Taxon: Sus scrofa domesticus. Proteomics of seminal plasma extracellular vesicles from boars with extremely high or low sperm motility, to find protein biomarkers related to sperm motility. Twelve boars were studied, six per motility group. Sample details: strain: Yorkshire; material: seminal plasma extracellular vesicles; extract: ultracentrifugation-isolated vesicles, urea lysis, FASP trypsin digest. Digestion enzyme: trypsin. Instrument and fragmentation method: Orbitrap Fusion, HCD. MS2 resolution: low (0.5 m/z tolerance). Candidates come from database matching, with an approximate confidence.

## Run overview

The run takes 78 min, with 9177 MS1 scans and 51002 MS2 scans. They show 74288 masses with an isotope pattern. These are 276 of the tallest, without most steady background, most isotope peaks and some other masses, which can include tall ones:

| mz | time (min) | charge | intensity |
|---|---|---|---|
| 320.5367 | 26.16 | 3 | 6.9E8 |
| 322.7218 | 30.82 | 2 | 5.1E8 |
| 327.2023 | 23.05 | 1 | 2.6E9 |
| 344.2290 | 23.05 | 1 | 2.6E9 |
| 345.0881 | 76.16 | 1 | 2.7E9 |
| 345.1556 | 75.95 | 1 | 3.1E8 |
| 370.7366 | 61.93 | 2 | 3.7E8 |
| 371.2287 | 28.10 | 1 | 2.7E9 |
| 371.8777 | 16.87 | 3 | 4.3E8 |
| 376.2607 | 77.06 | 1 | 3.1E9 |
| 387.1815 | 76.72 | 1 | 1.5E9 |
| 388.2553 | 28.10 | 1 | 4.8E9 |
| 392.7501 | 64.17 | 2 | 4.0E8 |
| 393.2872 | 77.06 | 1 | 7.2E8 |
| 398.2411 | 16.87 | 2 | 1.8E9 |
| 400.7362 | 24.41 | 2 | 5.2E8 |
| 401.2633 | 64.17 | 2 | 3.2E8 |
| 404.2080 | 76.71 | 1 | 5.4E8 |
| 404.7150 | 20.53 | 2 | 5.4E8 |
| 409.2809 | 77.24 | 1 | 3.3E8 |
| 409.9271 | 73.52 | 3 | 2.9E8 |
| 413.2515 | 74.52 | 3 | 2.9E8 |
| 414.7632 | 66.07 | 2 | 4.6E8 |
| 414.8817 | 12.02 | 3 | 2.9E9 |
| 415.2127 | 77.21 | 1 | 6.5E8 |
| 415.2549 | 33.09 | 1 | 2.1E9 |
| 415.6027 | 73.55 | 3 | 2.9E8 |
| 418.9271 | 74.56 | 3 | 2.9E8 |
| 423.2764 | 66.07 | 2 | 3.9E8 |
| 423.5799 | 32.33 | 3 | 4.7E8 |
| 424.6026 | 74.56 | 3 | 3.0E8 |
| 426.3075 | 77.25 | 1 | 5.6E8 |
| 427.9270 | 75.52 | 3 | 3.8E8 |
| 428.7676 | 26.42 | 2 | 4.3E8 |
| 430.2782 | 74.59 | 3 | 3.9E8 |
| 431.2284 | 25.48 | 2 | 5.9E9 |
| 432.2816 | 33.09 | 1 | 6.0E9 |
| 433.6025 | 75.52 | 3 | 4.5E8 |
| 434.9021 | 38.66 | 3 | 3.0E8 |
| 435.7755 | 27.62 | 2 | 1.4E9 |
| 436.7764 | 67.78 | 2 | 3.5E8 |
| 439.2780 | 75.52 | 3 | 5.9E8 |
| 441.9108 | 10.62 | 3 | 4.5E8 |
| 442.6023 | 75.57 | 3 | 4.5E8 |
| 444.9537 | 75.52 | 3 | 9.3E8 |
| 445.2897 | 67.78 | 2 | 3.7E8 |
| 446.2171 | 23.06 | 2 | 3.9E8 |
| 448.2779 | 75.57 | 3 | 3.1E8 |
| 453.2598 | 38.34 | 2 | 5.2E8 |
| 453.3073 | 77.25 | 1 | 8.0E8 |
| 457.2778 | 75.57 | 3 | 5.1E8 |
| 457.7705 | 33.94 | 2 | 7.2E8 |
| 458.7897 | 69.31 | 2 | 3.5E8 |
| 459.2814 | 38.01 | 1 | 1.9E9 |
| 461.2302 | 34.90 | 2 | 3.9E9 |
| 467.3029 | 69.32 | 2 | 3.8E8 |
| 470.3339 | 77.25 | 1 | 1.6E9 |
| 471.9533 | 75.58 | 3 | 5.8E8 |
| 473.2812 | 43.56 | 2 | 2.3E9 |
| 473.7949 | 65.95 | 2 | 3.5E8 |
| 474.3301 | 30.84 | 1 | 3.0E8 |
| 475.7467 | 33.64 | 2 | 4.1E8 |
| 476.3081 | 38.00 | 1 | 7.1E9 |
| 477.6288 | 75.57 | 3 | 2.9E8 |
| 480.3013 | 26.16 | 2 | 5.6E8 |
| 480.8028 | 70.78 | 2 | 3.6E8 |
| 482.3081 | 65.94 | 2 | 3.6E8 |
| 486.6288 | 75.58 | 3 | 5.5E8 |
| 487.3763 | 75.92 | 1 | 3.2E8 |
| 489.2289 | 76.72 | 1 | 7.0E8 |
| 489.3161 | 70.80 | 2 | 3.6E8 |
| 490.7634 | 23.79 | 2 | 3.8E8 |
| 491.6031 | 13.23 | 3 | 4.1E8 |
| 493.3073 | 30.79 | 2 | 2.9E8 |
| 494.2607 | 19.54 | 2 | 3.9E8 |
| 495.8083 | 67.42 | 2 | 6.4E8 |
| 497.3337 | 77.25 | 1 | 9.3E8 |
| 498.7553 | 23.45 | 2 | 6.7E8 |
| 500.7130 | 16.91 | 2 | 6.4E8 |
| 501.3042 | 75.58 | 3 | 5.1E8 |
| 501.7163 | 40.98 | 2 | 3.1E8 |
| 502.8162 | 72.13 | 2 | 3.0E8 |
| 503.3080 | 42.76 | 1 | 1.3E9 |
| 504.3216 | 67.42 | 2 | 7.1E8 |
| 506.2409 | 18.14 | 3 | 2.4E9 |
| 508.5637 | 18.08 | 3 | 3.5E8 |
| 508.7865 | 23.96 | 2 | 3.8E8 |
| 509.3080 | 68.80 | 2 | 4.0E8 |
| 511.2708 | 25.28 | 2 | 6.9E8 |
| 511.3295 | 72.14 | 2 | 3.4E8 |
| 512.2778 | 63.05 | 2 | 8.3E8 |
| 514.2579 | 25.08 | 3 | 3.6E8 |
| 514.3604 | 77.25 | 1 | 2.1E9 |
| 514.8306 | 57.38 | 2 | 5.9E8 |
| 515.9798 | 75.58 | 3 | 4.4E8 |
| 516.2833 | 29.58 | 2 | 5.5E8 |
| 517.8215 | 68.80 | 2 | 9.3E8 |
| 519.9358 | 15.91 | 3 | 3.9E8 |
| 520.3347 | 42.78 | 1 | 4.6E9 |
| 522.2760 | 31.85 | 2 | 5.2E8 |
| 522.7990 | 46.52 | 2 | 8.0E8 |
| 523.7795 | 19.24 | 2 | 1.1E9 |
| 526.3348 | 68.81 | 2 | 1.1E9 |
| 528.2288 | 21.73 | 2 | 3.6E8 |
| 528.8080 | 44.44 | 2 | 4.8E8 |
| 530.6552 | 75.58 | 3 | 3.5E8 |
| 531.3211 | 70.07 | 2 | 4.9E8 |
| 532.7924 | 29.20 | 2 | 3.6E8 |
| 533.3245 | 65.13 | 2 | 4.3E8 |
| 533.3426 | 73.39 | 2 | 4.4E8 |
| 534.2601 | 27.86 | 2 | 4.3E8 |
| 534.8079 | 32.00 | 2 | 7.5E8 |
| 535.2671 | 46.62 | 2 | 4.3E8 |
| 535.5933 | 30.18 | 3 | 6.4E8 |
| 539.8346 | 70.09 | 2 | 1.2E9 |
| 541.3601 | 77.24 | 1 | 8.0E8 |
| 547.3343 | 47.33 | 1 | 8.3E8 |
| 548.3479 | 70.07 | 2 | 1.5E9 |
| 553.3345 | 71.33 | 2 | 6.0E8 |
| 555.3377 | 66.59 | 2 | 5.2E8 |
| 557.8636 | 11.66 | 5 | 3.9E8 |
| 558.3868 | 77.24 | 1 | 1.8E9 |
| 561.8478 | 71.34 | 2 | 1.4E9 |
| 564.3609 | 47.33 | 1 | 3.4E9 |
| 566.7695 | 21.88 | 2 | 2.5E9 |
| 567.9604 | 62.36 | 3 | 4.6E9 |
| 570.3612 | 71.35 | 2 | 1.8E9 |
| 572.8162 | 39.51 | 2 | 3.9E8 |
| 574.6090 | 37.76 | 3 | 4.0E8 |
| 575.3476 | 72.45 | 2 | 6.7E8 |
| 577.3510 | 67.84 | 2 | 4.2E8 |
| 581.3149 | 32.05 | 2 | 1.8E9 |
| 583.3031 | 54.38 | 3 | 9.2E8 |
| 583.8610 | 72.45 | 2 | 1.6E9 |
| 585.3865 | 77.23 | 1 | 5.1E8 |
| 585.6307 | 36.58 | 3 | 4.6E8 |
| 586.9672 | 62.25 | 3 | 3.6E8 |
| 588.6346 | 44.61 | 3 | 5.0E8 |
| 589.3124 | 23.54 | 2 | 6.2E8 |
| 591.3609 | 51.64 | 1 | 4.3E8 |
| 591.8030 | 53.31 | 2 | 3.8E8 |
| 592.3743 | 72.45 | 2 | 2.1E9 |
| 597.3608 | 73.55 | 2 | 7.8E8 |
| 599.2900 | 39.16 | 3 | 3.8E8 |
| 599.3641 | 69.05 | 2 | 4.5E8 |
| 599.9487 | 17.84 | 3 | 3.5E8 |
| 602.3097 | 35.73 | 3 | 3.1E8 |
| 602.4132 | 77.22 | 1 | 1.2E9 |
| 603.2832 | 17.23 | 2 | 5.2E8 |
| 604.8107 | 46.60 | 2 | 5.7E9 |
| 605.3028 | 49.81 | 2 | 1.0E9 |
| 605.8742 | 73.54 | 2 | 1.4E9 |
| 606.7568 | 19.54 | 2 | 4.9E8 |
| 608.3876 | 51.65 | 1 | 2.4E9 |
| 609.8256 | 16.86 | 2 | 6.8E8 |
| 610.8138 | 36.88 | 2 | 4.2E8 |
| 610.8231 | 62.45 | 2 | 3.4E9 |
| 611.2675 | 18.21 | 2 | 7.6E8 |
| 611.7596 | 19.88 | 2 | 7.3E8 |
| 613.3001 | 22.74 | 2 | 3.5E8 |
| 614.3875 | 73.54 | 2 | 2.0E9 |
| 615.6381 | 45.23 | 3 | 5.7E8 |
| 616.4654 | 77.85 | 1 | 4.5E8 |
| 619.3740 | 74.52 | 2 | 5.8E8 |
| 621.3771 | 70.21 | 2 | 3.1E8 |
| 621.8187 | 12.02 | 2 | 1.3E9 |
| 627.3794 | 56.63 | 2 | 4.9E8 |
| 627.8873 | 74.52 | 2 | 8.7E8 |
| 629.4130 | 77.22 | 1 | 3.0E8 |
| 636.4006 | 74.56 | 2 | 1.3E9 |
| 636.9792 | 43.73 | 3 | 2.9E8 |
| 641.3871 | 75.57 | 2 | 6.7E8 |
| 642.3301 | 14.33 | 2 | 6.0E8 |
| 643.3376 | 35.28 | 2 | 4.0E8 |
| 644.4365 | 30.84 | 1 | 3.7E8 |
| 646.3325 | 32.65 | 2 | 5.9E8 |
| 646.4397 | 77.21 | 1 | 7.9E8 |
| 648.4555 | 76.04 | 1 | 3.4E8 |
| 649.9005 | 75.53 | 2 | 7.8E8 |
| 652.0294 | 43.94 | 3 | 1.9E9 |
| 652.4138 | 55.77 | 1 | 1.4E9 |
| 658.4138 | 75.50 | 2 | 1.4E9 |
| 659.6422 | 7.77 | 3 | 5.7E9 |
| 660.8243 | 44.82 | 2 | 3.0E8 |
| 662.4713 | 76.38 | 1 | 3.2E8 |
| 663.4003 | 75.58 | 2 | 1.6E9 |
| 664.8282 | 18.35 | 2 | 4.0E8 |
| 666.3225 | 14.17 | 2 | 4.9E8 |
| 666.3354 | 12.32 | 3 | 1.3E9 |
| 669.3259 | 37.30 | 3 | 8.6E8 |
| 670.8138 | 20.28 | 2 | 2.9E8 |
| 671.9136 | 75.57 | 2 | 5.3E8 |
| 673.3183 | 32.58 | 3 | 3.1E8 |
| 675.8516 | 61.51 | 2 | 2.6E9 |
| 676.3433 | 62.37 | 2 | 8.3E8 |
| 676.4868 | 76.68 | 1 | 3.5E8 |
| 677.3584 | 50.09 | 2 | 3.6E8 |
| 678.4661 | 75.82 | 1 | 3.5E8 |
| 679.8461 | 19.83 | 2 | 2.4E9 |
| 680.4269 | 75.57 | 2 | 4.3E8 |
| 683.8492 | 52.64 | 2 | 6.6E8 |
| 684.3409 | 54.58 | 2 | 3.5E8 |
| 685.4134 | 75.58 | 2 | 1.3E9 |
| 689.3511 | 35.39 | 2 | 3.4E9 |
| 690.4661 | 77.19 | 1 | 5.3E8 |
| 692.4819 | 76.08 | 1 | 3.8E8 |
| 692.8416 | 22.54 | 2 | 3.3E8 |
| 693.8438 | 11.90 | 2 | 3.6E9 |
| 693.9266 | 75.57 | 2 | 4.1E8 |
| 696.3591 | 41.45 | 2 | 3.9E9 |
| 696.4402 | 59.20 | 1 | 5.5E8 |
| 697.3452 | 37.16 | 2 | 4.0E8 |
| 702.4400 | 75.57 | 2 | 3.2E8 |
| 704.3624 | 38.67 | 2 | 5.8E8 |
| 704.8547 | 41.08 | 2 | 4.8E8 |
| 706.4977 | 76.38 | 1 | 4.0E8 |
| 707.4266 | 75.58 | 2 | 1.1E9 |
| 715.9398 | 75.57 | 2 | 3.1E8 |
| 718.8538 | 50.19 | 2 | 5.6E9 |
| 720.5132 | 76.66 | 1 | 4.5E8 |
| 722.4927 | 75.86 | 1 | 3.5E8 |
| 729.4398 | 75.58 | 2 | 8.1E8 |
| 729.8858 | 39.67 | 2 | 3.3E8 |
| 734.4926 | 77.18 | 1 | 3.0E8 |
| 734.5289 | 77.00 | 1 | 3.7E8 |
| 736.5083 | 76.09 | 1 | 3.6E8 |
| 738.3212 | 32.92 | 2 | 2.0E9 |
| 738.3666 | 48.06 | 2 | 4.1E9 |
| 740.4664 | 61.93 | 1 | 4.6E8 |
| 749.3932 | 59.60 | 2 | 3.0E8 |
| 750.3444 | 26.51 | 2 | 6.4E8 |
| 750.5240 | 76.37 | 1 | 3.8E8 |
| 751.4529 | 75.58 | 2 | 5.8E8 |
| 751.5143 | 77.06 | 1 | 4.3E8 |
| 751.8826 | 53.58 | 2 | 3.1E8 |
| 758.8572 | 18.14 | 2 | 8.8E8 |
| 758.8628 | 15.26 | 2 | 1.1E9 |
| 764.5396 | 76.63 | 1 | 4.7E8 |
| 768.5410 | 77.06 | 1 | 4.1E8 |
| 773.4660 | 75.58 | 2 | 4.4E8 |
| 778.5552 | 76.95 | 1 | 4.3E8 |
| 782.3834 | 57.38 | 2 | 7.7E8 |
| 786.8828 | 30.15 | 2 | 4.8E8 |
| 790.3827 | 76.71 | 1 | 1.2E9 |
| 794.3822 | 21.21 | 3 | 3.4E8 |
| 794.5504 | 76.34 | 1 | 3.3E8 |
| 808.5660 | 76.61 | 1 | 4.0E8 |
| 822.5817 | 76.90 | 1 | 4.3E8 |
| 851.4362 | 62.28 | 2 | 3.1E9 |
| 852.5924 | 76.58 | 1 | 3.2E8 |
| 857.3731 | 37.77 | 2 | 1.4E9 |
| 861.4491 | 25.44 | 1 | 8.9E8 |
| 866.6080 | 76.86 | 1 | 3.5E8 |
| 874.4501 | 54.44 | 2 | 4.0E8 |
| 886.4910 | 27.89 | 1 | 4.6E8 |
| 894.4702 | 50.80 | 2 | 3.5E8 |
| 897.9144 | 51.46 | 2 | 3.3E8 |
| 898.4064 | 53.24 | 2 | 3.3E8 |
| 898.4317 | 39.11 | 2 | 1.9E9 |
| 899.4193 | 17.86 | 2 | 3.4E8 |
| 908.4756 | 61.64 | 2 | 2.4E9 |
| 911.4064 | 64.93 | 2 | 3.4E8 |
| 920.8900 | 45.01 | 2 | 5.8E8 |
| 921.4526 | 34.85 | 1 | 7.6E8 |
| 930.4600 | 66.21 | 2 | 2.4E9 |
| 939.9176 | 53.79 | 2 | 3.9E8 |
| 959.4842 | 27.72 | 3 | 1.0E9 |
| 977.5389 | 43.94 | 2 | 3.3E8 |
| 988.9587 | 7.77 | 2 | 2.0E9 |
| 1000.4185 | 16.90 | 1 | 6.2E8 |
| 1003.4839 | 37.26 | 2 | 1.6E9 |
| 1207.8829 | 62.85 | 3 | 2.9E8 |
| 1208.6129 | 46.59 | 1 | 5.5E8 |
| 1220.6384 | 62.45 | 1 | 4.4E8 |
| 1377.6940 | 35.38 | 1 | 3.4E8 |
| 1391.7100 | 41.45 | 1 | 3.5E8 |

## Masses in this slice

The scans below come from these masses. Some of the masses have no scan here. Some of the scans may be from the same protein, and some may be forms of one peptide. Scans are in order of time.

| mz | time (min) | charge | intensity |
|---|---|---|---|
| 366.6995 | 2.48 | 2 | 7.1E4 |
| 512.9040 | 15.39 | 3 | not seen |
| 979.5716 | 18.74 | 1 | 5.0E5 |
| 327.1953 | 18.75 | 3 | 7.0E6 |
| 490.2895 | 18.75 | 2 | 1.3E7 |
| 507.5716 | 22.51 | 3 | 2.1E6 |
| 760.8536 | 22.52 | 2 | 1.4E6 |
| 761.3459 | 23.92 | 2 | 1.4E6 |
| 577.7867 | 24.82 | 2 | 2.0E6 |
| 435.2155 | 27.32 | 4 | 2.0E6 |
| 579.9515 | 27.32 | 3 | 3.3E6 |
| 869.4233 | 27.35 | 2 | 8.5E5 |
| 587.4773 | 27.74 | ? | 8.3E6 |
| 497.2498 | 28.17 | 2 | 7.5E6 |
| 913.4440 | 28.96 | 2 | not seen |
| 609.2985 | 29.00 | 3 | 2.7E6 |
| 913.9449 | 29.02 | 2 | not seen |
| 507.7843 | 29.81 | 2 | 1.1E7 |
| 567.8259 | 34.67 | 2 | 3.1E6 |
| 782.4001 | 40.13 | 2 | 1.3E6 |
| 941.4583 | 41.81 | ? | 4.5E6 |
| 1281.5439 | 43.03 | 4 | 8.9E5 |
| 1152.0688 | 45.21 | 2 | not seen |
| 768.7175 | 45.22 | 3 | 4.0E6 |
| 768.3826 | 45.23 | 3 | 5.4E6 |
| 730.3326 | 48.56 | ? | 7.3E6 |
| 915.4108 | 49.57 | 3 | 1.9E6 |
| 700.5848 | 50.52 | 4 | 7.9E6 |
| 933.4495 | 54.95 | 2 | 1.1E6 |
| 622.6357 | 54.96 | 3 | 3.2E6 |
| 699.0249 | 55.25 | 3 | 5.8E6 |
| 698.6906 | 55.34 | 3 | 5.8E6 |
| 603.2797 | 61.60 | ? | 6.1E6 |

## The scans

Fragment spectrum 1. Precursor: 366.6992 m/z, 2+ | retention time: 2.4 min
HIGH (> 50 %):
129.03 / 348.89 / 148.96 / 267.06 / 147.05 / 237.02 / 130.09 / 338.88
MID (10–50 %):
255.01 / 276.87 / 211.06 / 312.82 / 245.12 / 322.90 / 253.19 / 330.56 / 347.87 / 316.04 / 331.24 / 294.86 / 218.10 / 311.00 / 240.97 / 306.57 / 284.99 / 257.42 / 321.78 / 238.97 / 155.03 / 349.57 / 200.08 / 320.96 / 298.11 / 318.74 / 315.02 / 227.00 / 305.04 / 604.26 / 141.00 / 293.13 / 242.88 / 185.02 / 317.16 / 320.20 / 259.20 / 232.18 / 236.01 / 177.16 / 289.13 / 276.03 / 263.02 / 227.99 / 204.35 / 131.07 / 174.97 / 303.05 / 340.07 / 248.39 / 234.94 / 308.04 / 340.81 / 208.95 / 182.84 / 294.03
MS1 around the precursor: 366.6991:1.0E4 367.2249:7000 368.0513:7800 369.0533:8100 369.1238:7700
What each peak is: 147.05 = y1 | 200.08 = y2-H2O | 218.10 = y2 | 227.00 = b2-NH3 | 245.12 = y5++ | 303.05 = a3 | 331.24 = y3 or b3
Putative peptide: ENSALAK
How sure: favoured, 65%

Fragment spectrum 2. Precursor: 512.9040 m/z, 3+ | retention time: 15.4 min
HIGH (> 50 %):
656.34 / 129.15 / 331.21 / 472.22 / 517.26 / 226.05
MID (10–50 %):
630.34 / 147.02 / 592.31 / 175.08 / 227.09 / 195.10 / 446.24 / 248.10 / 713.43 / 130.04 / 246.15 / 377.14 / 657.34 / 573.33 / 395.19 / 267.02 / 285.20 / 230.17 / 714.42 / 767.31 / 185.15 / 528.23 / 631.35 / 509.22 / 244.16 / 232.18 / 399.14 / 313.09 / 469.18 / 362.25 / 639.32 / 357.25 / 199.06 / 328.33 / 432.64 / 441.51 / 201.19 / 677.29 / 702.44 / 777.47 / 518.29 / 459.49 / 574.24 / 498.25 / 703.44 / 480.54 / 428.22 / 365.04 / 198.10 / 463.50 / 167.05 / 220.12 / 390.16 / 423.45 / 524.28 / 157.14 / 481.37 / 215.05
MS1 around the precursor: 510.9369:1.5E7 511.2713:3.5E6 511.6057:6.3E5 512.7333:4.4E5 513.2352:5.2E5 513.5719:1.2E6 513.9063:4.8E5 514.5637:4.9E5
What each peak is: 129.15 = y1-H2O | 147.02 = y1 | 230.17 = y2-H2O | 244.16 = b2-H2O | 248.10 = y2 | 362.25 = y3 | 377.14 = b6++ | 399.14 = b3 | 441.51 = y7++ or b7++ | 509.22 = y4 | 528.23 = b4 | 639.32 = y5-NH3 or b5-NH3 | 656.34 = y5 or b5
Putative peptide: NFHEQPQFM[Oxidation]NTK
How sure: secure, 99%

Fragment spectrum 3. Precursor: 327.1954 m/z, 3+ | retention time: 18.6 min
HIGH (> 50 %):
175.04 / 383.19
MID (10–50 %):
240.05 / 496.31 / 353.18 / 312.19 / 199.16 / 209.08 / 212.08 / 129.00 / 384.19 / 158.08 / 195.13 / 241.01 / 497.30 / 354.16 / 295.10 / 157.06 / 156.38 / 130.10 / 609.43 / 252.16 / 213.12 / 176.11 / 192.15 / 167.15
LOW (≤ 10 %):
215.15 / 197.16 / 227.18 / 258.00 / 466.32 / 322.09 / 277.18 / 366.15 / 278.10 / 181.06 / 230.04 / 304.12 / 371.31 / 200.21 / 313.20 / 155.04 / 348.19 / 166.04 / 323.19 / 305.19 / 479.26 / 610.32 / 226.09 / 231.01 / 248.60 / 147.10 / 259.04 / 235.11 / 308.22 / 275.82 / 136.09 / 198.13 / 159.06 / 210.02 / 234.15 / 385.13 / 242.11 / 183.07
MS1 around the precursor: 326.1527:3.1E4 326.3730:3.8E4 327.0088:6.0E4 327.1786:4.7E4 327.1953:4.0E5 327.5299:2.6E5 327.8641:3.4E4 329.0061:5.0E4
What each peak is: 158.08 = y1-NH3 | 175.04 = y1 | 192.15 = y3++ | 312.19 = y2 | 353.18 = b3-H2O | 366.15 = y3-NH3 | 371.31 = b3 | 383.19 = y3 | 384.19 = y3 M+1 | 466.32 = b4-H2O | 496.31 = y4 | 497.30 = y4 M+1 | 609.43 = y5 | 610.32 = y5 M+1
Putative peptide: QEILLAHR
How sure: secure, 99%

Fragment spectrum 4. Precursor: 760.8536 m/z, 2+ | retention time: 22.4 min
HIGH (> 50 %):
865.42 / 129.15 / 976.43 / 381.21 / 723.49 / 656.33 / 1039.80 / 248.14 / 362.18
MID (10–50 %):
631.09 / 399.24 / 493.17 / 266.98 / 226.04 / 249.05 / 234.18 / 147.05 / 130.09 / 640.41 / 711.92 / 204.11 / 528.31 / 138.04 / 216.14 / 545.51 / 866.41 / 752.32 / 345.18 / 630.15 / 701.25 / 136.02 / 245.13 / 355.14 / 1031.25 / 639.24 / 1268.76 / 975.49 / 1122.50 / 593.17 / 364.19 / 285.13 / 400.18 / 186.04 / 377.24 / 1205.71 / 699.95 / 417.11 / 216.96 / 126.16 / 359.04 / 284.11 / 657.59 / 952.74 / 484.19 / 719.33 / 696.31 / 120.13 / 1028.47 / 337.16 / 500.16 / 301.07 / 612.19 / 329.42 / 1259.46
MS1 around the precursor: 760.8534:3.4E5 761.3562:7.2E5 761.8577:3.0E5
Compared with scan 2, the neutral mass is about 16.00 Da lighter. The peaks in common include scan 2's b3, b4, b6++, y1, y2 and y3. Moved by the same mass: scan 2's y4 to 493.17.
What each peak is: 120.13 = imm. F | 129.15 = y1-H2O | 147.05 = y1 | 234.18 = a2 | 245.13 = b2-NH3 | 248.14 = y2 | 345.18 = y3-NH3 | 362.18 = y3 | 377.24 = b6++ | 381.21 = b3-H2O | 399.24 = b3 | 493.17 = y4 | 500.16 = a4 | 528.31 = b4 | 639.24 = b5-NH3 | 640.41 = y5 | 656.33 = b5 | 865.42 = y7 | 866.41 = y7 M+1 | 975.49 = y8-H2O | 1028.47 = b8 | 1122.50 = y9 | 1259.46 = y10
Putative peptide: NFHEQPQFMNTK
How sure: secure, 99%

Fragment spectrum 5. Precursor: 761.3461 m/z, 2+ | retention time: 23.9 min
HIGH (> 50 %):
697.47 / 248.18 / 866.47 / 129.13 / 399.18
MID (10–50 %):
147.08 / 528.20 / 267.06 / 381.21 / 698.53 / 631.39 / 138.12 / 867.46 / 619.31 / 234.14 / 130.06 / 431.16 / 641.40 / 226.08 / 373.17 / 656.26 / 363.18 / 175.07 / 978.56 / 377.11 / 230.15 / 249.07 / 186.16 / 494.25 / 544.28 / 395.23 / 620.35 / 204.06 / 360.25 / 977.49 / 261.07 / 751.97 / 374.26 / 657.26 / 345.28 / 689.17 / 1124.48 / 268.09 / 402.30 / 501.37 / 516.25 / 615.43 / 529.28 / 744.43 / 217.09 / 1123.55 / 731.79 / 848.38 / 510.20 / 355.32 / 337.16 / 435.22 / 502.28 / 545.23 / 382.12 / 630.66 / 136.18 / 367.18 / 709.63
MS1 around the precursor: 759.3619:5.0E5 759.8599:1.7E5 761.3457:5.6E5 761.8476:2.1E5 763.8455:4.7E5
Compared with scan 4, this peptide measures about 0.98 Da heavier. The peaks in common include that scan's b3, b4, b5, y1 and y2.
What each peak is: 129.13 = y1-H2O | 147.08 = y1 | 230.15 = y2-H2O | 234.14 = a2 | 248.18 = y2 | 363.18 = y3 | 381.21 = b3-H2O | 399.18 = b3 | 494.25 = y4 | 510.20 = b4-H2O | 528.20 = b4 | 529.28 = b4 M+1 | 641.40 = y5 | 656.26 = b5 | 848.38 = y7-H2O | 866.47 = y7 | 867.46 = y7 M+1 | 1123.55 = y9
Putative peptide: NFHEQPQFMN[Deamidated]TK
How sure: secure, 99%

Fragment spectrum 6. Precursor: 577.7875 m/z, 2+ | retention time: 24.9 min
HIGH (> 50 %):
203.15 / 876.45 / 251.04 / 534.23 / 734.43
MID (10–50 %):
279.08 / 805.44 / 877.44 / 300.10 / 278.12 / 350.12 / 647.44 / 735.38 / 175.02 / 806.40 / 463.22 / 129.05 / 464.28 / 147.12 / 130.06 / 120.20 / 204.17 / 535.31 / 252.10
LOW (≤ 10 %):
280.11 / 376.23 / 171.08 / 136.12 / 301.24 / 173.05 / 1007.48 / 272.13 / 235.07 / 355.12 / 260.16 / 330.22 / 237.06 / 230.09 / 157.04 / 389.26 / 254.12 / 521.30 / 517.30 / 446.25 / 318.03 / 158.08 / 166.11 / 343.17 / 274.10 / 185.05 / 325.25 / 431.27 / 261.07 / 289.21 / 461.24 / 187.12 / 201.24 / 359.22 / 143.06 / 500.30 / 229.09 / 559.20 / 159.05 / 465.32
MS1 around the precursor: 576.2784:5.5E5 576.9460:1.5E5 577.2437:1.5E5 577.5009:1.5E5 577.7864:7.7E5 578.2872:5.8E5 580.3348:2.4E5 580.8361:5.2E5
What each peak is: 157.04 = y1-H2O | 175.02 = y1 | 251.04 = a2 | 272.13 = y2-NH3 | 279.08 = b2 | 289.21 = y2 | 350.12 = b3 | 376.23 = y3 | 446.25 = y4-NH3 | 463.22 = y4 | 517.30 = y5-NH3 | 534.23 = y5 | 535.31 = y5 M+1 | 647.44 = y6 | 734.43 = y7 | 735.38 = y7 M+1 | 805.44 = y8 | 806.40 = y8 M+1 | 876.45 = y9 | 877.44 = y9 M+1 | 1007.48 = y10
Putative peptide: FMAASIASSNR
How sure: secure, 99%

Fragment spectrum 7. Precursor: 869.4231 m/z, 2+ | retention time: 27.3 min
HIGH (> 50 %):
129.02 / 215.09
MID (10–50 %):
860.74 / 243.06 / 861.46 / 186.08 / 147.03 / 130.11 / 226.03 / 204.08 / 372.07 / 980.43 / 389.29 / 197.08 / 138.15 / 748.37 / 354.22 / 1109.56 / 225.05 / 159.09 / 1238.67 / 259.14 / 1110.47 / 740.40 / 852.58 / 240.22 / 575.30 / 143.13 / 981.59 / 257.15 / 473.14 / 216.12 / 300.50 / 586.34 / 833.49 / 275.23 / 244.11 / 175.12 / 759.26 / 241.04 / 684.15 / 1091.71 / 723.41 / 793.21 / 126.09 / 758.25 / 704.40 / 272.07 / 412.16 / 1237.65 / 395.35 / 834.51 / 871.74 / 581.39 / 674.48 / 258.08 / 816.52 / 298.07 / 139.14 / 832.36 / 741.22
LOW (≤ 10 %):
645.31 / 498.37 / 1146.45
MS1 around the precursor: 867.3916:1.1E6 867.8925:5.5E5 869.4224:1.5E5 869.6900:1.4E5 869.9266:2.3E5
What each peak is: 129.02 = y1-H2O | 147.03 = y1 | 159.09 = imm. W | 215.09 = a2 | 225.05 = b2-H2O | 243.06 = b2 | 257.15 = y2-H2O | 275.23 = y2 | 372.07 = b3 | 389.29 = y3 | 473.14 = a4 | 575.30 = y4 | 704.40 = y5 | 748.37 = y11++ | 758.25 = b6 | 833.49 = y6 | 860.74 = prec-H2O++ | 980.43 = y7 | 981.59 = y7 M+1 | 1109.56 = y8 | 1110.47 = y8 M+1 | 1146.45 = b9-NH3 | 1237.65 = y9
Putative peptide: EIEEKEFEEWNKK
How sure: secure, 99%

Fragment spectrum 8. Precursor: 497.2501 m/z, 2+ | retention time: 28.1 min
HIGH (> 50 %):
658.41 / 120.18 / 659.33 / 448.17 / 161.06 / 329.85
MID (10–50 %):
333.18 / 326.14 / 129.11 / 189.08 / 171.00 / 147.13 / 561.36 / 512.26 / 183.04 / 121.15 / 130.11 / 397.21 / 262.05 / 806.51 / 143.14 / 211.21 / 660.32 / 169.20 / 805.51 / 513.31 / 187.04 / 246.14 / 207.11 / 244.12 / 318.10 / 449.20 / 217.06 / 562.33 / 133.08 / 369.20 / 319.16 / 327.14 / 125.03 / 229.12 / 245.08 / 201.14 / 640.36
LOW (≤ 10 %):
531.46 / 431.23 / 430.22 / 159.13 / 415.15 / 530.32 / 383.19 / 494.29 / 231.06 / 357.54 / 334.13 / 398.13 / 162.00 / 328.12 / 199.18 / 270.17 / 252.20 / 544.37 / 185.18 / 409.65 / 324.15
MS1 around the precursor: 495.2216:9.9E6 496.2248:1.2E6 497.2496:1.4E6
What each peak is: 120.18 = imm. F | 129.11 = y1-H2O | 147.13 = y1 | 161.06 = a2 | 171.00 = b2-H2O | 189.08 = b2 | 244.12 = y2-H2O | 262.05 = y2 | 318.10 = b3-H2O | 329.85 = y6++ | 333.18 = y3 | 415.15 = b4-H2O | 430.22 = y4-H2O | 431.23 = y4-NH3 | 448.17 = y4 | 449.20 = y4 M+1 | 544.37 = y5-NH3 | 561.36 = y5 | 562.33 = y5 M+1 | 640.36 = y6-H2O | 658.41 = y6 | 805.51 = y7
Putative peptide: TSFPLDADK
How sure: secure, 99%

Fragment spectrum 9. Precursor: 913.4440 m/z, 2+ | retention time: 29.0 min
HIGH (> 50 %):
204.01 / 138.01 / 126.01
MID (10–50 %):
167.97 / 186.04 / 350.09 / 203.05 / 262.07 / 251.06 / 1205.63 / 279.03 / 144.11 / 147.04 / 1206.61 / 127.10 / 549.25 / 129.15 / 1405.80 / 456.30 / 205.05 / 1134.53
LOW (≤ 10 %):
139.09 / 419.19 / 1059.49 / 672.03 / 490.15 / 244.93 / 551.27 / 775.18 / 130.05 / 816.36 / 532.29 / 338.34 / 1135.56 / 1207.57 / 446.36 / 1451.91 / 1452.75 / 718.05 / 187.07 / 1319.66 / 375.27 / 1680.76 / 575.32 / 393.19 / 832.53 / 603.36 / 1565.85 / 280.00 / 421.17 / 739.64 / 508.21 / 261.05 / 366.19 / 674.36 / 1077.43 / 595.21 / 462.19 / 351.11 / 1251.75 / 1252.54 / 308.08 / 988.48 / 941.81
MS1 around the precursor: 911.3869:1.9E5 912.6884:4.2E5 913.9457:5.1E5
Compared with scan 6, the neutral mass is about 671.31 Da heavier. The peaks in common include scan 6's b2 and b3. Moved by the same mass: scan 6's y4 to 1134.53 (y10 here), y5 to 1205.63 (y11 here), y7 to 1405.80 (y13 here).
What each peak is: 129.15 = y1-H2O | 147.04 = y1 | 251.06 = a2 | 261.05 = b2-H2O | 262.07 = y2 | 279.03 = b2 | 350.09 = b3 | 351.11 = b3 M+1 | 375.27 = y3 | 393.19 = a4 | 421.17 = b4 | 446.36 = y4 | 490.15 = b5-H2O | 508.21 = b5 | 575.32 = y5 | 674.36 = b7-H2O | 1134.53 = y10 | 1135.56 = y10 M+1 | 1205.63 = y11 | 1206.61 = y11 M+1 | 1405.80 = y13
Putative peptide: FMAASIASSNRDEALDK
How sure: secure, 99%

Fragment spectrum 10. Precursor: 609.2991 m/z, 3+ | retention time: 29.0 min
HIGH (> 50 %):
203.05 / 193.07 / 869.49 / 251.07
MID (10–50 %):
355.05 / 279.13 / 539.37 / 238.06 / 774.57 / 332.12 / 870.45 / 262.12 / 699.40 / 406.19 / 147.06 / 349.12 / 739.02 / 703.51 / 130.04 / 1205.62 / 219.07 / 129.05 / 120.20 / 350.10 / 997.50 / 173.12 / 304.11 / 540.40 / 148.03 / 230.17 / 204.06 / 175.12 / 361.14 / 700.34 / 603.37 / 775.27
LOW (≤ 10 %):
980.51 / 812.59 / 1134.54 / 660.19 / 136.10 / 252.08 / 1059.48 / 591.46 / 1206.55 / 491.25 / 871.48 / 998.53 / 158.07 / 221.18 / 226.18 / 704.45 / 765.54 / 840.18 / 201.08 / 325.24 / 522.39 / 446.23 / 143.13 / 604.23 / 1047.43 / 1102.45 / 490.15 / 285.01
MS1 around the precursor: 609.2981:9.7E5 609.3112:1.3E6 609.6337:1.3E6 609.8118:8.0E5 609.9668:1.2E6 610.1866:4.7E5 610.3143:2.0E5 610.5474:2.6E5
The same neutral mass as scan 9, in a different charge state and at about the same time. The peaks in common include scan 9's b2, y1, y2, y4, y10 and y11.
What each peak is: 129.05 = y1-H2O | 130.04 = y1-NH3 | 147.06 = y1 | 251.07 = a2 | 262.12 = y2 | 279.13 = b2 | 332.12 = b3-H2O | 446.23 = y4 | 490.15 = b5-H2O | 660.19 = y12++ | 703.51 = y13++ | 739.02 = y14++ | 765.54 = y15-H2O++ | 774.57 = y15++ | 980.51 = b10 | 1047.43 = y9 | 1134.54 = y10 | 1205.62 = y11 | 1206.55 = y11 M+1
Putative peptide: FMAASIASSNRDEALDK
How sure: secure, 99%

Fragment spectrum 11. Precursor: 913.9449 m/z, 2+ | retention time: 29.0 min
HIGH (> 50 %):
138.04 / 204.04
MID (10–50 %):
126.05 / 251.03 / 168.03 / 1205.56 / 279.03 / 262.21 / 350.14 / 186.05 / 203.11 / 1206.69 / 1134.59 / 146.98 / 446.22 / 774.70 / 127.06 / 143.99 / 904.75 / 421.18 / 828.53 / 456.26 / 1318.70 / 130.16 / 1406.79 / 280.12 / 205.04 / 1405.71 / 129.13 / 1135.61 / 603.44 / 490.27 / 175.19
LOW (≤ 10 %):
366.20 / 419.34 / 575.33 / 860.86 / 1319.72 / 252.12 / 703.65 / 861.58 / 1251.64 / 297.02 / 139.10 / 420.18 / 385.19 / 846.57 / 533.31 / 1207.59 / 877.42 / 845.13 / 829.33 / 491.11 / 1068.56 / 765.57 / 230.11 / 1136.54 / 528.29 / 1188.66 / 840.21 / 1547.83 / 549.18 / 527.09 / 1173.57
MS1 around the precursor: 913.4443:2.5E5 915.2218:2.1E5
What each peak is: 129.13 = y1-H2O | 130.16 = y1-NH3 | 146.98 = y1 | 251.03 = a2 | 262.21 = y2 | 279.03 = b2 | 350.14 = b3 | 421.18 = b4 | 446.22 = y4 | 490.27 = b5-H2O | 575.33 = y5 | 603.44 = y11++ or b6-H2O | 703.65 = y13++ | 765.57 = y15-H2O++ | 846.57 = y7 | 904.75 = prec-H2O++ | 1134.59 = y10 | 1135.61 = y10 M+1 | 1136.54 = b11 | 1188.66 = y11-NH3 | 1205.56 = y11 | 1206.69 = y11 M+1 | 1251.64 = b12 | 1318.70 = y12 | 1319.72 = y12 M+1 | 1405.71 = y13 | 1406.79 = y13 M+1
Putative peptide: FMAASIASSNRDEALDK selected as M+1
How sure: secure, 99%

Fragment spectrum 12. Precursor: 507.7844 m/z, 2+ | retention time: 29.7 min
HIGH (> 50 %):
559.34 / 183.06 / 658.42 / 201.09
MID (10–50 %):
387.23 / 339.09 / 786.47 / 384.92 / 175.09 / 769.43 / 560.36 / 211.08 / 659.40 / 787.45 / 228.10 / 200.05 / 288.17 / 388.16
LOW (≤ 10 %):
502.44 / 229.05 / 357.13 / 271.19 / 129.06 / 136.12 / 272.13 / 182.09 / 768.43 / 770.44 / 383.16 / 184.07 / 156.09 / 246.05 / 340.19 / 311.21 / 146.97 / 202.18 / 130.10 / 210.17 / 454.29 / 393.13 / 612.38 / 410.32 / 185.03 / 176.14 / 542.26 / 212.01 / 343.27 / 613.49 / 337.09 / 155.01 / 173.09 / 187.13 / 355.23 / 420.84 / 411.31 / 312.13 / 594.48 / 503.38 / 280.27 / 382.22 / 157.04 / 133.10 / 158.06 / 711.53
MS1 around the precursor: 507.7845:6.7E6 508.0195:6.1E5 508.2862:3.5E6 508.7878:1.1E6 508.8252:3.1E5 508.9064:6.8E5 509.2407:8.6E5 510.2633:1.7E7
What each peak is: 175.09 = y1 | 201.09 = a2 | 211.08 = b2-H2O | 229.05 = b2 | 271.19 = y2-NH3 or y5-H2O++ | 288.17 = y2 | 339.09 = b3-H2O | 357.13 = b3 | 387.23 = y3 | 388.16 = y3 M+1 | 502.44 = y4 | 503.38 = y4 M+1 | 542.26 = y5-NH3 | 559.34 = y5 | 560.36 = y5 M+1 | 658.42 = y6 | 659.40 = y6 M+1 | 768.43 = y7-H2O | 769.43 = y7-NH3 | 770.44 = y7-NH3 M+1 | 786.47 = y7 | 787.45 = y7 M+1
Putative peptide: EVQVGDVIR
How sure: secure, 99%

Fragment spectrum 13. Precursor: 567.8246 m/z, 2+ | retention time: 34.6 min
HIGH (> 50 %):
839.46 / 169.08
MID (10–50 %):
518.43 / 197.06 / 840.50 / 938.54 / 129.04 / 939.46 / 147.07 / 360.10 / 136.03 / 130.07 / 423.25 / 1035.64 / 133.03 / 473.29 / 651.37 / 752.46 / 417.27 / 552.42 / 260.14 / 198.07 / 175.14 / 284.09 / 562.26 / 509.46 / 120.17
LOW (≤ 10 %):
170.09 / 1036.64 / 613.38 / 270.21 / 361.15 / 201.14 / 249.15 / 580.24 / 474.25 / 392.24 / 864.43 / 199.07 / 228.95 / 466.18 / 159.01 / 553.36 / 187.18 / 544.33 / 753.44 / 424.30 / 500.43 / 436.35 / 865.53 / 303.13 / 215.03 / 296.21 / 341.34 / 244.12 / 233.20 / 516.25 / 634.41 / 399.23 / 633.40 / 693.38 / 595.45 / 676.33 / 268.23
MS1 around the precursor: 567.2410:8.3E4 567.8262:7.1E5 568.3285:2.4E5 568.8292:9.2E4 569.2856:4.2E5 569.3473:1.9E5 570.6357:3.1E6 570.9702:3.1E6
What each peak is: 129.04 = y1-H2O | 136.03 = imm. Y | 147.07 = y1 | 169.08 = a2 | 197.06 = b2 | 260.14 = y2 | 268.23 = a3 | 296.21 = b3 | 423.25 = y3 | 424.30 = y3 M+1 | 466.18 = b5-H2O | 509.46 = y9-H2O++ | 518.43 = y9++ | 552.42 = y4 | 633.40 = y5-H2O | 634.41 = y5-NH3 | 651.37 = y5 | 752.46 = y6 | 753.44 = y6 M+1 | 839.46 = y7 | 840.50 = y7 M+1 | 938.54 = y8 | 1035.64 = y9 | 1036.64 = y9 M+1
Putative peptide: VPVSTVEYLK
How sure: secure, 99%

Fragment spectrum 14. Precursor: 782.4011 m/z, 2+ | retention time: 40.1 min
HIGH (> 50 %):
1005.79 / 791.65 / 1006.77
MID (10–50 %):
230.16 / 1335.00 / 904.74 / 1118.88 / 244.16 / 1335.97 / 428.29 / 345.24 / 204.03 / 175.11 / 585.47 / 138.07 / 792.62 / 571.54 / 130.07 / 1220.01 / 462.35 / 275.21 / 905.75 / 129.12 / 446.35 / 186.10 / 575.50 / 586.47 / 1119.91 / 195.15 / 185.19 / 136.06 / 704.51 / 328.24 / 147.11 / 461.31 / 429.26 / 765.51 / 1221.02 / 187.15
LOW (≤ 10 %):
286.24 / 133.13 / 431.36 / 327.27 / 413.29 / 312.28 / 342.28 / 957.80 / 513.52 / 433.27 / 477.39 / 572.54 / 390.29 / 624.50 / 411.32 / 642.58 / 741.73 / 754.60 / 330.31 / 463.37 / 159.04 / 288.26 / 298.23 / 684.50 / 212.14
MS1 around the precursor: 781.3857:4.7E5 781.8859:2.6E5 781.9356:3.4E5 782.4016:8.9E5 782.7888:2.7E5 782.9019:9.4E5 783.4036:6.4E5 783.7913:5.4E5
What each peak is: 212.14 = b2-H2O | 230.16 = b2 | 327.27 = b3-H2O | 328.24 = b3-NH3 | 345.24 = b3 | 428.29 = b4-H2O | 446.35 = b4 | 462.35 = y4 | 575.50 = y5 | 642.58 = b6-H2O | 704.51 = y6 | 791.65 = y7 | 792.62 = y7 M+1 | 904.74 = y8 | 905.75 = y8 M+1 | 1005.79 = y9 | 1006.77 = y9 M+1 | 1118.88 = y10 | 1119.91 = y10 M+1 | 1220.01 = y11 | 1221.02 = y11 M+1 | 1335.00 = y12 | 1335.97 = y12 M+1
Putative peptide: TQN[Deamidated]TITISELGTER
How sure: secure, 99%

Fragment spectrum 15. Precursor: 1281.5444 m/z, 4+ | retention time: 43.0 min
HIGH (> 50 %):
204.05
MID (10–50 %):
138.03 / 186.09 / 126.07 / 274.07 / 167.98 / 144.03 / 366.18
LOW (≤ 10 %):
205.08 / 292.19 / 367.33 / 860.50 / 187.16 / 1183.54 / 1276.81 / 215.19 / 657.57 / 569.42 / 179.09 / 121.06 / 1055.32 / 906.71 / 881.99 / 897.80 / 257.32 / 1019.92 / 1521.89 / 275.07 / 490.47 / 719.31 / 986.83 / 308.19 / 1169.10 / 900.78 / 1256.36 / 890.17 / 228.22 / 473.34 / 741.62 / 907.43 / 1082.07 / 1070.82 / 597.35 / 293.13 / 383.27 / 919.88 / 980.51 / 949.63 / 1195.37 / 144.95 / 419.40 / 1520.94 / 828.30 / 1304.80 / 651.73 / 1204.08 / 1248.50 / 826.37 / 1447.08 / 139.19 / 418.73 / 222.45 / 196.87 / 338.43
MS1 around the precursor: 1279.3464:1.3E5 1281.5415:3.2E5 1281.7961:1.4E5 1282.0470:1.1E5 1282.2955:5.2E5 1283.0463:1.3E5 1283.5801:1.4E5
What each peak is: no ion series assigned
Putative peptide: not identified

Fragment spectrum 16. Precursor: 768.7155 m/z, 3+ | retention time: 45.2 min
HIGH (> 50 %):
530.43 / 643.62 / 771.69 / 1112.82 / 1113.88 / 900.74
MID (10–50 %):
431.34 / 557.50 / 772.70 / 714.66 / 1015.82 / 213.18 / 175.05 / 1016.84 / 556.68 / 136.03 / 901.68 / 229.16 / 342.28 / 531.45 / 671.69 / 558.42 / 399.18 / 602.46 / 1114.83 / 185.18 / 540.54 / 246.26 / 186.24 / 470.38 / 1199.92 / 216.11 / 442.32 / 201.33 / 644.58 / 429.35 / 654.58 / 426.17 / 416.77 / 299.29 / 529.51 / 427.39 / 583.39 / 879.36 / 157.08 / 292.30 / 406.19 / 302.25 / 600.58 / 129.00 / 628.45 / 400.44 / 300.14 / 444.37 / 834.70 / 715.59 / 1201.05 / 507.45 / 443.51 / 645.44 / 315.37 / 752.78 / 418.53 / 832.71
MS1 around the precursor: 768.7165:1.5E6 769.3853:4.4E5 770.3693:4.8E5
What each peak is: 175.05 = y1 | 201.33 = a2 | 246.26 = y2 | 431.34 = y4 | 444.37 = b4 | 529.51 = a5 | 530.43 = y5 | 531.45 = y5 M+1 | 540.54 = b5-NH3 | 557.50 = b5 | 558.42 = b5 M+1 | 600.58 = y12++ | 643.62 = y6 | 644.58 = y6 M+1 | 654.58 = b6-NH3 | 671.69 = y14++ or b6 | 714.66 = y7 | 715.59 = y7 M+1 | 771.69 = y8 | 772.70 = y8 M+1 | 834.70 = b7 | 900.74 = y9 | 901.68 = y9 M+1 | 1015.82 = y10 | 1016.84 = y10 M+1 | 1112.82 = y11 | 1199.92 = y12 | 1201.05 = y12 M+1
Putative peptide: LDSQLNYQAASPDEGALVNAAR selected as M+1
How sure: secure, 98%

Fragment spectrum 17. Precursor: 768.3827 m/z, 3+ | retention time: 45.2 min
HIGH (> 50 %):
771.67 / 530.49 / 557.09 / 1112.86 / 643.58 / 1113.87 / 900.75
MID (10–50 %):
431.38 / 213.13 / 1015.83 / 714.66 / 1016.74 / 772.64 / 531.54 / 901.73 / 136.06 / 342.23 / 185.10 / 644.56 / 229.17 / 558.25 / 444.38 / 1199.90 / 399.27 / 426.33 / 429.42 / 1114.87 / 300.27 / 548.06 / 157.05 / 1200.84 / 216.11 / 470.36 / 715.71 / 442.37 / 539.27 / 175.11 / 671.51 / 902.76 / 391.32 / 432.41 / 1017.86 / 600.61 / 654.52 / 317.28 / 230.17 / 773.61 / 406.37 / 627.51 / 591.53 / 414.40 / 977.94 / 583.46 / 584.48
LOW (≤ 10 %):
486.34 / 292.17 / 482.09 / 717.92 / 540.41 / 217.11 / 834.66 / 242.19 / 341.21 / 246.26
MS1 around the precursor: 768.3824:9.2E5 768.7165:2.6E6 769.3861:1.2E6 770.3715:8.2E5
What each peak is: 246.26 = y2 | 300.27 = y3-NH3 | 317.28 = y3 | 414.40 = y4-NH3 | 426.33 = b4-H2O | 431.38 = y4 | 432.41 = y4 M+1 | 444.38 = b4 | 530.49 = y5 | 531.54 = y5 M+1 | 557.09 = y11++ | 600.61 = y12++ | 643.58 = y6 | 644.56 = y6 M+1 | 654.52 = b6-NH3 | 671.51 = b6 or y14++ | 714.66 = y7 | 715.71 = y7 M+1 | 771.67 = y8 | 772.64 = y8 M+1 | 834.66 = b7 | 900.75 = y9 | 901.73 = y9 M+1 | 1015.83 = y10 | 1112.86 = y11 | 1113.87 = y11 M+1 | 1199.90 = y12 | 1200.84 = y12 M+1
Putative peptide: LDSQLNYQAASPDEGALVNAAR
How sure: secure, 99%

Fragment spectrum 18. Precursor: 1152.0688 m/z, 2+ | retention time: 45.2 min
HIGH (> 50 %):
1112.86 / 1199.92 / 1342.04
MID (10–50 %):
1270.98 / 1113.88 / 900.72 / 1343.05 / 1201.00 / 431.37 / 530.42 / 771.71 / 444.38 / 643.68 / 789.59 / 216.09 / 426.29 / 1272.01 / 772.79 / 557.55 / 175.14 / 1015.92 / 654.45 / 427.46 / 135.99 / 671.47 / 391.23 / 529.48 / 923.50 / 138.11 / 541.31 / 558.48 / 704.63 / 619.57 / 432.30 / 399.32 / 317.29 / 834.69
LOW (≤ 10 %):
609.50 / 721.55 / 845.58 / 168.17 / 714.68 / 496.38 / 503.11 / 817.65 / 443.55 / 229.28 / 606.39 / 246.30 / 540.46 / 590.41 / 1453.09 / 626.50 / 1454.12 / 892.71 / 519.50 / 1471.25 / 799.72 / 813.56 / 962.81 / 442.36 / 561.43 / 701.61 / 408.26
The same neutral mass as scan 17, at another charge and at about the same time. Shared peaks include scan 17's y4, y5, y6, y7, y8, y9, y11 and y12.
What each peak is: 175.14 = y1 | 229.28 = b2 | 246.30 = y2 | 317.29 = y3 | 426.29 = b4-H2O | 431.37 = y4 | 432.30 = y4 M+1 | 444.38 = b4 | 529.48 = a5 | 530.42 = y5 | 540.46 = b5-NH3 | 557.55 = b5 | 626.50 = y6-NH3 | 643.68 = y6 | 654.45 = b6-NH3 | 671.47 = b6 | 714.68 = y7 | 771.71 = y8 | 817.65 = b7-NH3 | 834.69 = b7 | 900.72 = y9 | 962.81 = b8 | 1015.92 = y10 or b9-H2O | 1112.86 = y11 | 1113.88 = y11 M+1 | 1199.92 = y12 | 1201.00 = y12 M+1 | 1270.98 = y13 | 1272.01 = y13 M+1 | 1342.04 = y14 | 1343.05 = y14 M+1
Putative peptide: LDSQLNYQAASPDEGALVNAAR
How sure: secure, 99%

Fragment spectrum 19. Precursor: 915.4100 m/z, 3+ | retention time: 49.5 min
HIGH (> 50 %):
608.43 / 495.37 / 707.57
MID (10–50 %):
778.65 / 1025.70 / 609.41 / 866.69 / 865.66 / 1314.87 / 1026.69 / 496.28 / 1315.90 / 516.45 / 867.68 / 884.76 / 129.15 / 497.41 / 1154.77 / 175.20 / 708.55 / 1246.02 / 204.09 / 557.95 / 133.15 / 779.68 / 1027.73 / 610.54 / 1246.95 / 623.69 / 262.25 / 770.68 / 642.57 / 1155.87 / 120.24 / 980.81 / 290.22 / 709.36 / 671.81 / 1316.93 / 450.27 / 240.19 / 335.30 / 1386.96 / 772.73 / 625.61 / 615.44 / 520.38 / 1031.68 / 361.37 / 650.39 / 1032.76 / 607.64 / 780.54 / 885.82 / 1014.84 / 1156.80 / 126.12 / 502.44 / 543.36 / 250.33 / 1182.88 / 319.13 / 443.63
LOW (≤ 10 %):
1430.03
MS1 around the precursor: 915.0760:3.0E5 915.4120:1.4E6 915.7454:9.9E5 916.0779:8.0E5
What each peak is: 120.24 = imm. F | 175.20 = y1 | 335.30 = y2 | 495.37 = y3 | 496.28 = y3 M+1 | 516.45 = b8++ | 608.43 = y4 | 609.41 = y4 M+1 | 623.69 = b10++ | 625.61 = b5-NH3 | 642.57 = b5 | 707.57 = y5 | 708.55 = y5 M+1 | 770.68 = b6 | 778.65 = y6 | 779.68 = y6 M+1 | 865.66 = y7 | 866.69 = b7-H2O | 884.76 = b7 | 885.82 = b7 M+1 | 1025.70 = y8 | 1026.69 = y8 M+1 | 1031.68 = b8 | 1154.77 = y9 | 1155.87 = y9 M+1 | 1246.02 = b10 | 1246.95 = b10 M+1 | 1314.87 = y10 | 1315.90 = y10 M+1 | 1430.03 = b12
Putative peptide: KEQQQQNFVDLAC[Carbamidomethyl]EC[Carbamidomethyl]SAVIC[Carbamidomethyl]C[Carbamidomethyl]R selected as M+1
How sure: secure, 99%

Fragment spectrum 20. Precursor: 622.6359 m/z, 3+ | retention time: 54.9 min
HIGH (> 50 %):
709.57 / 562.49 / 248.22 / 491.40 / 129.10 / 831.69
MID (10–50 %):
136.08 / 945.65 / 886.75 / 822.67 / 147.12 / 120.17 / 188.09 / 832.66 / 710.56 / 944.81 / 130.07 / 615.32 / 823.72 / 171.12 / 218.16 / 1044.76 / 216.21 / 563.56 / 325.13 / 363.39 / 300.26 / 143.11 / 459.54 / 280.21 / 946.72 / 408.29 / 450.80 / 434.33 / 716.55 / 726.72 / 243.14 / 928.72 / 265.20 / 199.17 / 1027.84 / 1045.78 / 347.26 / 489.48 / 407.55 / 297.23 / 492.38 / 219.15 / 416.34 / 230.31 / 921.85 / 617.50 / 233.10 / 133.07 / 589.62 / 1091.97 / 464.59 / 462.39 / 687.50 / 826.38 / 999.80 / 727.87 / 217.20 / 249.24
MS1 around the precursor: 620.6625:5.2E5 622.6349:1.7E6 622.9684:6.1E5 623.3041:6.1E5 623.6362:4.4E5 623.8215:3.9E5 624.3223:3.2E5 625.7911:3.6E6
What each peak is: 120.17 = imm. F | 147.12 = y1 | 199.17 = b2-NH3 | 216.21 = b2 | 230.31 = y2-H2O | 248.22 = y2 | 363.39 = y3 | 434.33 = y4 | 464.59 = b8-H2O++ | 491.40 = y5 | 492.38 = y5 M+1 | 562.49 = y6 | 563.56 = y6 M+1 | 615.32 = y12++ | 709.57 = y7 | 710.56 = y7 M+1 | 822.67 = y8 | 826.38 = y15++ | 921.85 = y9 | 945.65 = b8 | 946.72 = b8 M+1 | 1044.76 = b9 | 1045.78 = b9 M+1 | 1091.97 = y11
Putative peptide: NTDFC[Carbamidomethyl]HGLVIFAGADTK
How sure: secure, 99%

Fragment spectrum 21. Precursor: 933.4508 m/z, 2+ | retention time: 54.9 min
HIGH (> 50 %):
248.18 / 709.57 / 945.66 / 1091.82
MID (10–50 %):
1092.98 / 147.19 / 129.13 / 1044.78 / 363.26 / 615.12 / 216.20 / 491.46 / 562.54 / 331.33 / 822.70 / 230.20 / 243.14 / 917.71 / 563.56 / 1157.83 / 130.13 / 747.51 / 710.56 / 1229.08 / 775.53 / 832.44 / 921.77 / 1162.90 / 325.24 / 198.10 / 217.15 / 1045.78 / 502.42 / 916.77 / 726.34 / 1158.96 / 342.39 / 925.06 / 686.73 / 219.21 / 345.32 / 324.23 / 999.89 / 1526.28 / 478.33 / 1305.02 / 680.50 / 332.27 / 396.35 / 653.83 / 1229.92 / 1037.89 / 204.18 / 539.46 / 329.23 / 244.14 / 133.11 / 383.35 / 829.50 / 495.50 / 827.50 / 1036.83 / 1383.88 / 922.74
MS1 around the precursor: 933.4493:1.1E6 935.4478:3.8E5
The same neutral mass as scan 20, at another charge and at about the same time. The peaks in common include that scan's y3, y5, y6, y7, y8, y9, y11 and y12++.
What each peak is: 147.19 = y1 | 198.10 = b2-H2O | 216.20 = b2 | 248.18 = y2 | 331.33 = b3 | 345.32 = y3-H2O | 363.26 = y3 | 478.33 = b4 | 491.46 = y5 | 562.54 = y6 | 615.12 = y12++ | 709.57 = y7 | 710.56 = y7 M+1 | 747.51 = a6 | 775.53 = b6 | 822.70 = y8 | 832.44 = b7 | 921.77 = y9 | 922.74 = y9 M+1 | 945.66 = b8 | 1044.78 = b9 | 1045.78 = b9 M+1 | 1091.82 = y11 | 1157.83 = b10 | 1158.96 = b10 M+1 | 1229.08 = y12 | 1229.92 = y12 M+1 | 1305.02 = b11
Putative peptide: NTDFC[Carbamidomethyl]HGLVIFAGADTK
How sure: secure, 99%

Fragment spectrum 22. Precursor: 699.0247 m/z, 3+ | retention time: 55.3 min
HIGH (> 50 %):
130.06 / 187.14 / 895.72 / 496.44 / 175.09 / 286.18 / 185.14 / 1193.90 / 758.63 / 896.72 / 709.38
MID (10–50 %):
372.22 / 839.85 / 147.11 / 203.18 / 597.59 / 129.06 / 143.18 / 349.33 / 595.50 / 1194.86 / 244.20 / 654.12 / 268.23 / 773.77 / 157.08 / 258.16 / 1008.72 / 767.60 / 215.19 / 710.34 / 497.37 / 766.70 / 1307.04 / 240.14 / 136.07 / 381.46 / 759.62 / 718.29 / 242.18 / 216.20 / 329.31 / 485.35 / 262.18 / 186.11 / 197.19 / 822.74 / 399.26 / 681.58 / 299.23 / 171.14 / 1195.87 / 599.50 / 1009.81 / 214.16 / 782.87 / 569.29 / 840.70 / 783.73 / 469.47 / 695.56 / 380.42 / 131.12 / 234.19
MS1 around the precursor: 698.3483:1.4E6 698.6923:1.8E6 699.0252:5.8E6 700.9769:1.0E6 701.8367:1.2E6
What each peak is: 136.07 = imm. Y | 147.11 = y1 | 175.09 = a2 or y3++ | 203.18 = b2 | 262.18 = y2 | 349.33 = y3 | 496.44 = y4 | 497.37 = y4 M+1 | 595.50 = y5 | 597.59 = y10++ | 654.12 = y11++ | 718.29 = y12++ | 758.63 = y6 | 759.62 = y6 M+1 | 782.87 = y13++ | 839.85 = y14++ | 895.72 = y7 | 896.72 = y7 M+1 | 1008.72 = y8 | 1009.81 = y8 M+1 | 1193.90 = y10 | 1194.86 = y10 M+1 | 1307.04 = y11
Putative peptide: TTTLNEQLGQIHYVFSDK selected as M+1
How sure: probable, 90%

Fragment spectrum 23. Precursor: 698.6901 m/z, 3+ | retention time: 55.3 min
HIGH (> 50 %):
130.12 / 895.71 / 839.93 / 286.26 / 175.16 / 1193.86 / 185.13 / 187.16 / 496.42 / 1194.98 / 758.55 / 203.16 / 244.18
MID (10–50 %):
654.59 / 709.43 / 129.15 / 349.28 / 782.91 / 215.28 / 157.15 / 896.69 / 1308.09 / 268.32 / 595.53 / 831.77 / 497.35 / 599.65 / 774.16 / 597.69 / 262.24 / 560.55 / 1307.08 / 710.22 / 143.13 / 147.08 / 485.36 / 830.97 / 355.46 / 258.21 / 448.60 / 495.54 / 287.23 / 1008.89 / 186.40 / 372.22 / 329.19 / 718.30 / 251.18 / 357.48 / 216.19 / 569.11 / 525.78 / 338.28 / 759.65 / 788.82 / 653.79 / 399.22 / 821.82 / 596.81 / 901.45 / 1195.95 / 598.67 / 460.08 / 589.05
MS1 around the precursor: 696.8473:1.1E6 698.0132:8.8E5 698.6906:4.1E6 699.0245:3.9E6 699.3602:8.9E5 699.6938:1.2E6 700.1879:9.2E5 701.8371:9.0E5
What each peak is: 147.08 = y1 | 175.16 = a2 or y3++ | 203.16 = b2 | 262.24 = y2 | 286.26 = b3-H2O | 349.28 = y3 | 448.60 = y7++ | 496.42 = y4 | 569.11 = y9++ | 595.53 = y5 | 597.69 = y10++ | 718.30 = y12++ | 758.55 = y6 | 759.65 = y6 M+1 | 895.71 = y7 | 896.69 = y7 M+1 | 901.45 = b8 | 1008.89 = y8 | 1193.86 = y10 | 1194.98 = y10 M+1 | 1307.08 = y11
Putative peptide: TTTLNEQLGQIHYVFSDK
How sure: secure, 99%

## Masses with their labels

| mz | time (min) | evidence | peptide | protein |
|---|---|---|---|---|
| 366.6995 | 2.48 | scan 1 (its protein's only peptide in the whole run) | ENSALAK (uncertain) | KIF13A, if the peptide is right (rests on one peptide) |
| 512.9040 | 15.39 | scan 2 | NFHEQPQFM[Oxidation]NTK | ATP8B1 |
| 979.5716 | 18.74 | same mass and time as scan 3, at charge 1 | QEILLAHR | CIB1 |
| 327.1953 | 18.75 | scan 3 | QEILLAHR | CIB1 |
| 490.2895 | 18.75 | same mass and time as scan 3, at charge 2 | QEILLAHR | CIB1 |
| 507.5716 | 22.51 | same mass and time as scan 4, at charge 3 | NFHEQPQFMNTK | ATP8B1 |
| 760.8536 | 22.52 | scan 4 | NFHEQPQFMNTK | ATP8B1 |
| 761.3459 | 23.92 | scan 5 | NFHEQPQFMN[Deamidated]TK | ATP8B1 |
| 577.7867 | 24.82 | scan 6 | FMAASIASSNR | ATP8B1 |
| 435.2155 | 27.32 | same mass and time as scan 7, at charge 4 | EIEEKEFEEWNKK | ATP8B1 |
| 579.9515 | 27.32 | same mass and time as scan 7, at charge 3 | EIEEKEFEEWNKK | ATP8B1 |
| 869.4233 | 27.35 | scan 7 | EIEEKEFEEWNKK | ATP8B1 |
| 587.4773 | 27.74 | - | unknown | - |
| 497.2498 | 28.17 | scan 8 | TSFPLDADK | ATP8B1 |
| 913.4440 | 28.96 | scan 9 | FMAASIASSNRDEALDK | ATP8B1 |
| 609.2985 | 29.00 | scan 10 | FMAASIASSNRDEALDK | ATP8B1 |
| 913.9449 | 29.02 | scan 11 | FMAASIASSNRDEALDK selected as M+1 | ATP8B1 |
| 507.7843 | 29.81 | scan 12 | EVQVGDVIR | ATP8B1 |
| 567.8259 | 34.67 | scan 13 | VPVSTVEYLK | AAMDC |
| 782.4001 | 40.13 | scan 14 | TQN[Deamidated]TITISELGTER | ATP8B1 |
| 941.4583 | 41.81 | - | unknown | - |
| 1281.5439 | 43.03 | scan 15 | unknown | - |
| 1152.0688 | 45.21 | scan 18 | LDSQLNYQAASPDEGALVNAAR | ATP8B1 |
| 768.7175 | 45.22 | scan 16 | LDSQLNYQAASPDEGALVNAAR selected as M+1 | ATP8B1 |
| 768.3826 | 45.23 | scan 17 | LDSQLNYQAASPDEGALVNAAR | ATP8B1 |
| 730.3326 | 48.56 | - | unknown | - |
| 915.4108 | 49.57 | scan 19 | KEQQQQNFVDLAC[Carbamidomethyl]EC[Carbamidomethyl]SAVIC[Carbamidomethyl]C[Carbamidomethyl]R selected as M+1 | ATP8B1 |
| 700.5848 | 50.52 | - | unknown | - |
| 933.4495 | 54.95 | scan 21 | NTDFC[Carbamidomethyl]HGLVIFAGADTK | ATP8B1 |
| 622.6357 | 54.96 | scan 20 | NTDFC[Carbamidomethyl]HGLVIFAGADTK | ATP8B1 |
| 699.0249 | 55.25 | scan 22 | TTTLNEQLGQIHYVFSDK selected as M+1 | ATP8B1 |
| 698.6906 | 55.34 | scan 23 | TTTLNEQLGQIHYVFSDK | ATP8B1 |
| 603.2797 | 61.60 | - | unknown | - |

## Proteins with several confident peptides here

- Scans 2, 4, 5, 6, 7, 8, 9, 10, 11, 12, 14, 16, 17, 18, 19, 20, 21, 22 and 23: 11 peptides of Phospholipid-transporting ATPase (ATP8B1, A0A8D1ES72). These scans cover residues 72-83, 193-201, 284-292, 302-318, 438-455, 542-563, 573-586, 660-689 and 846-867 of its 1256 residues.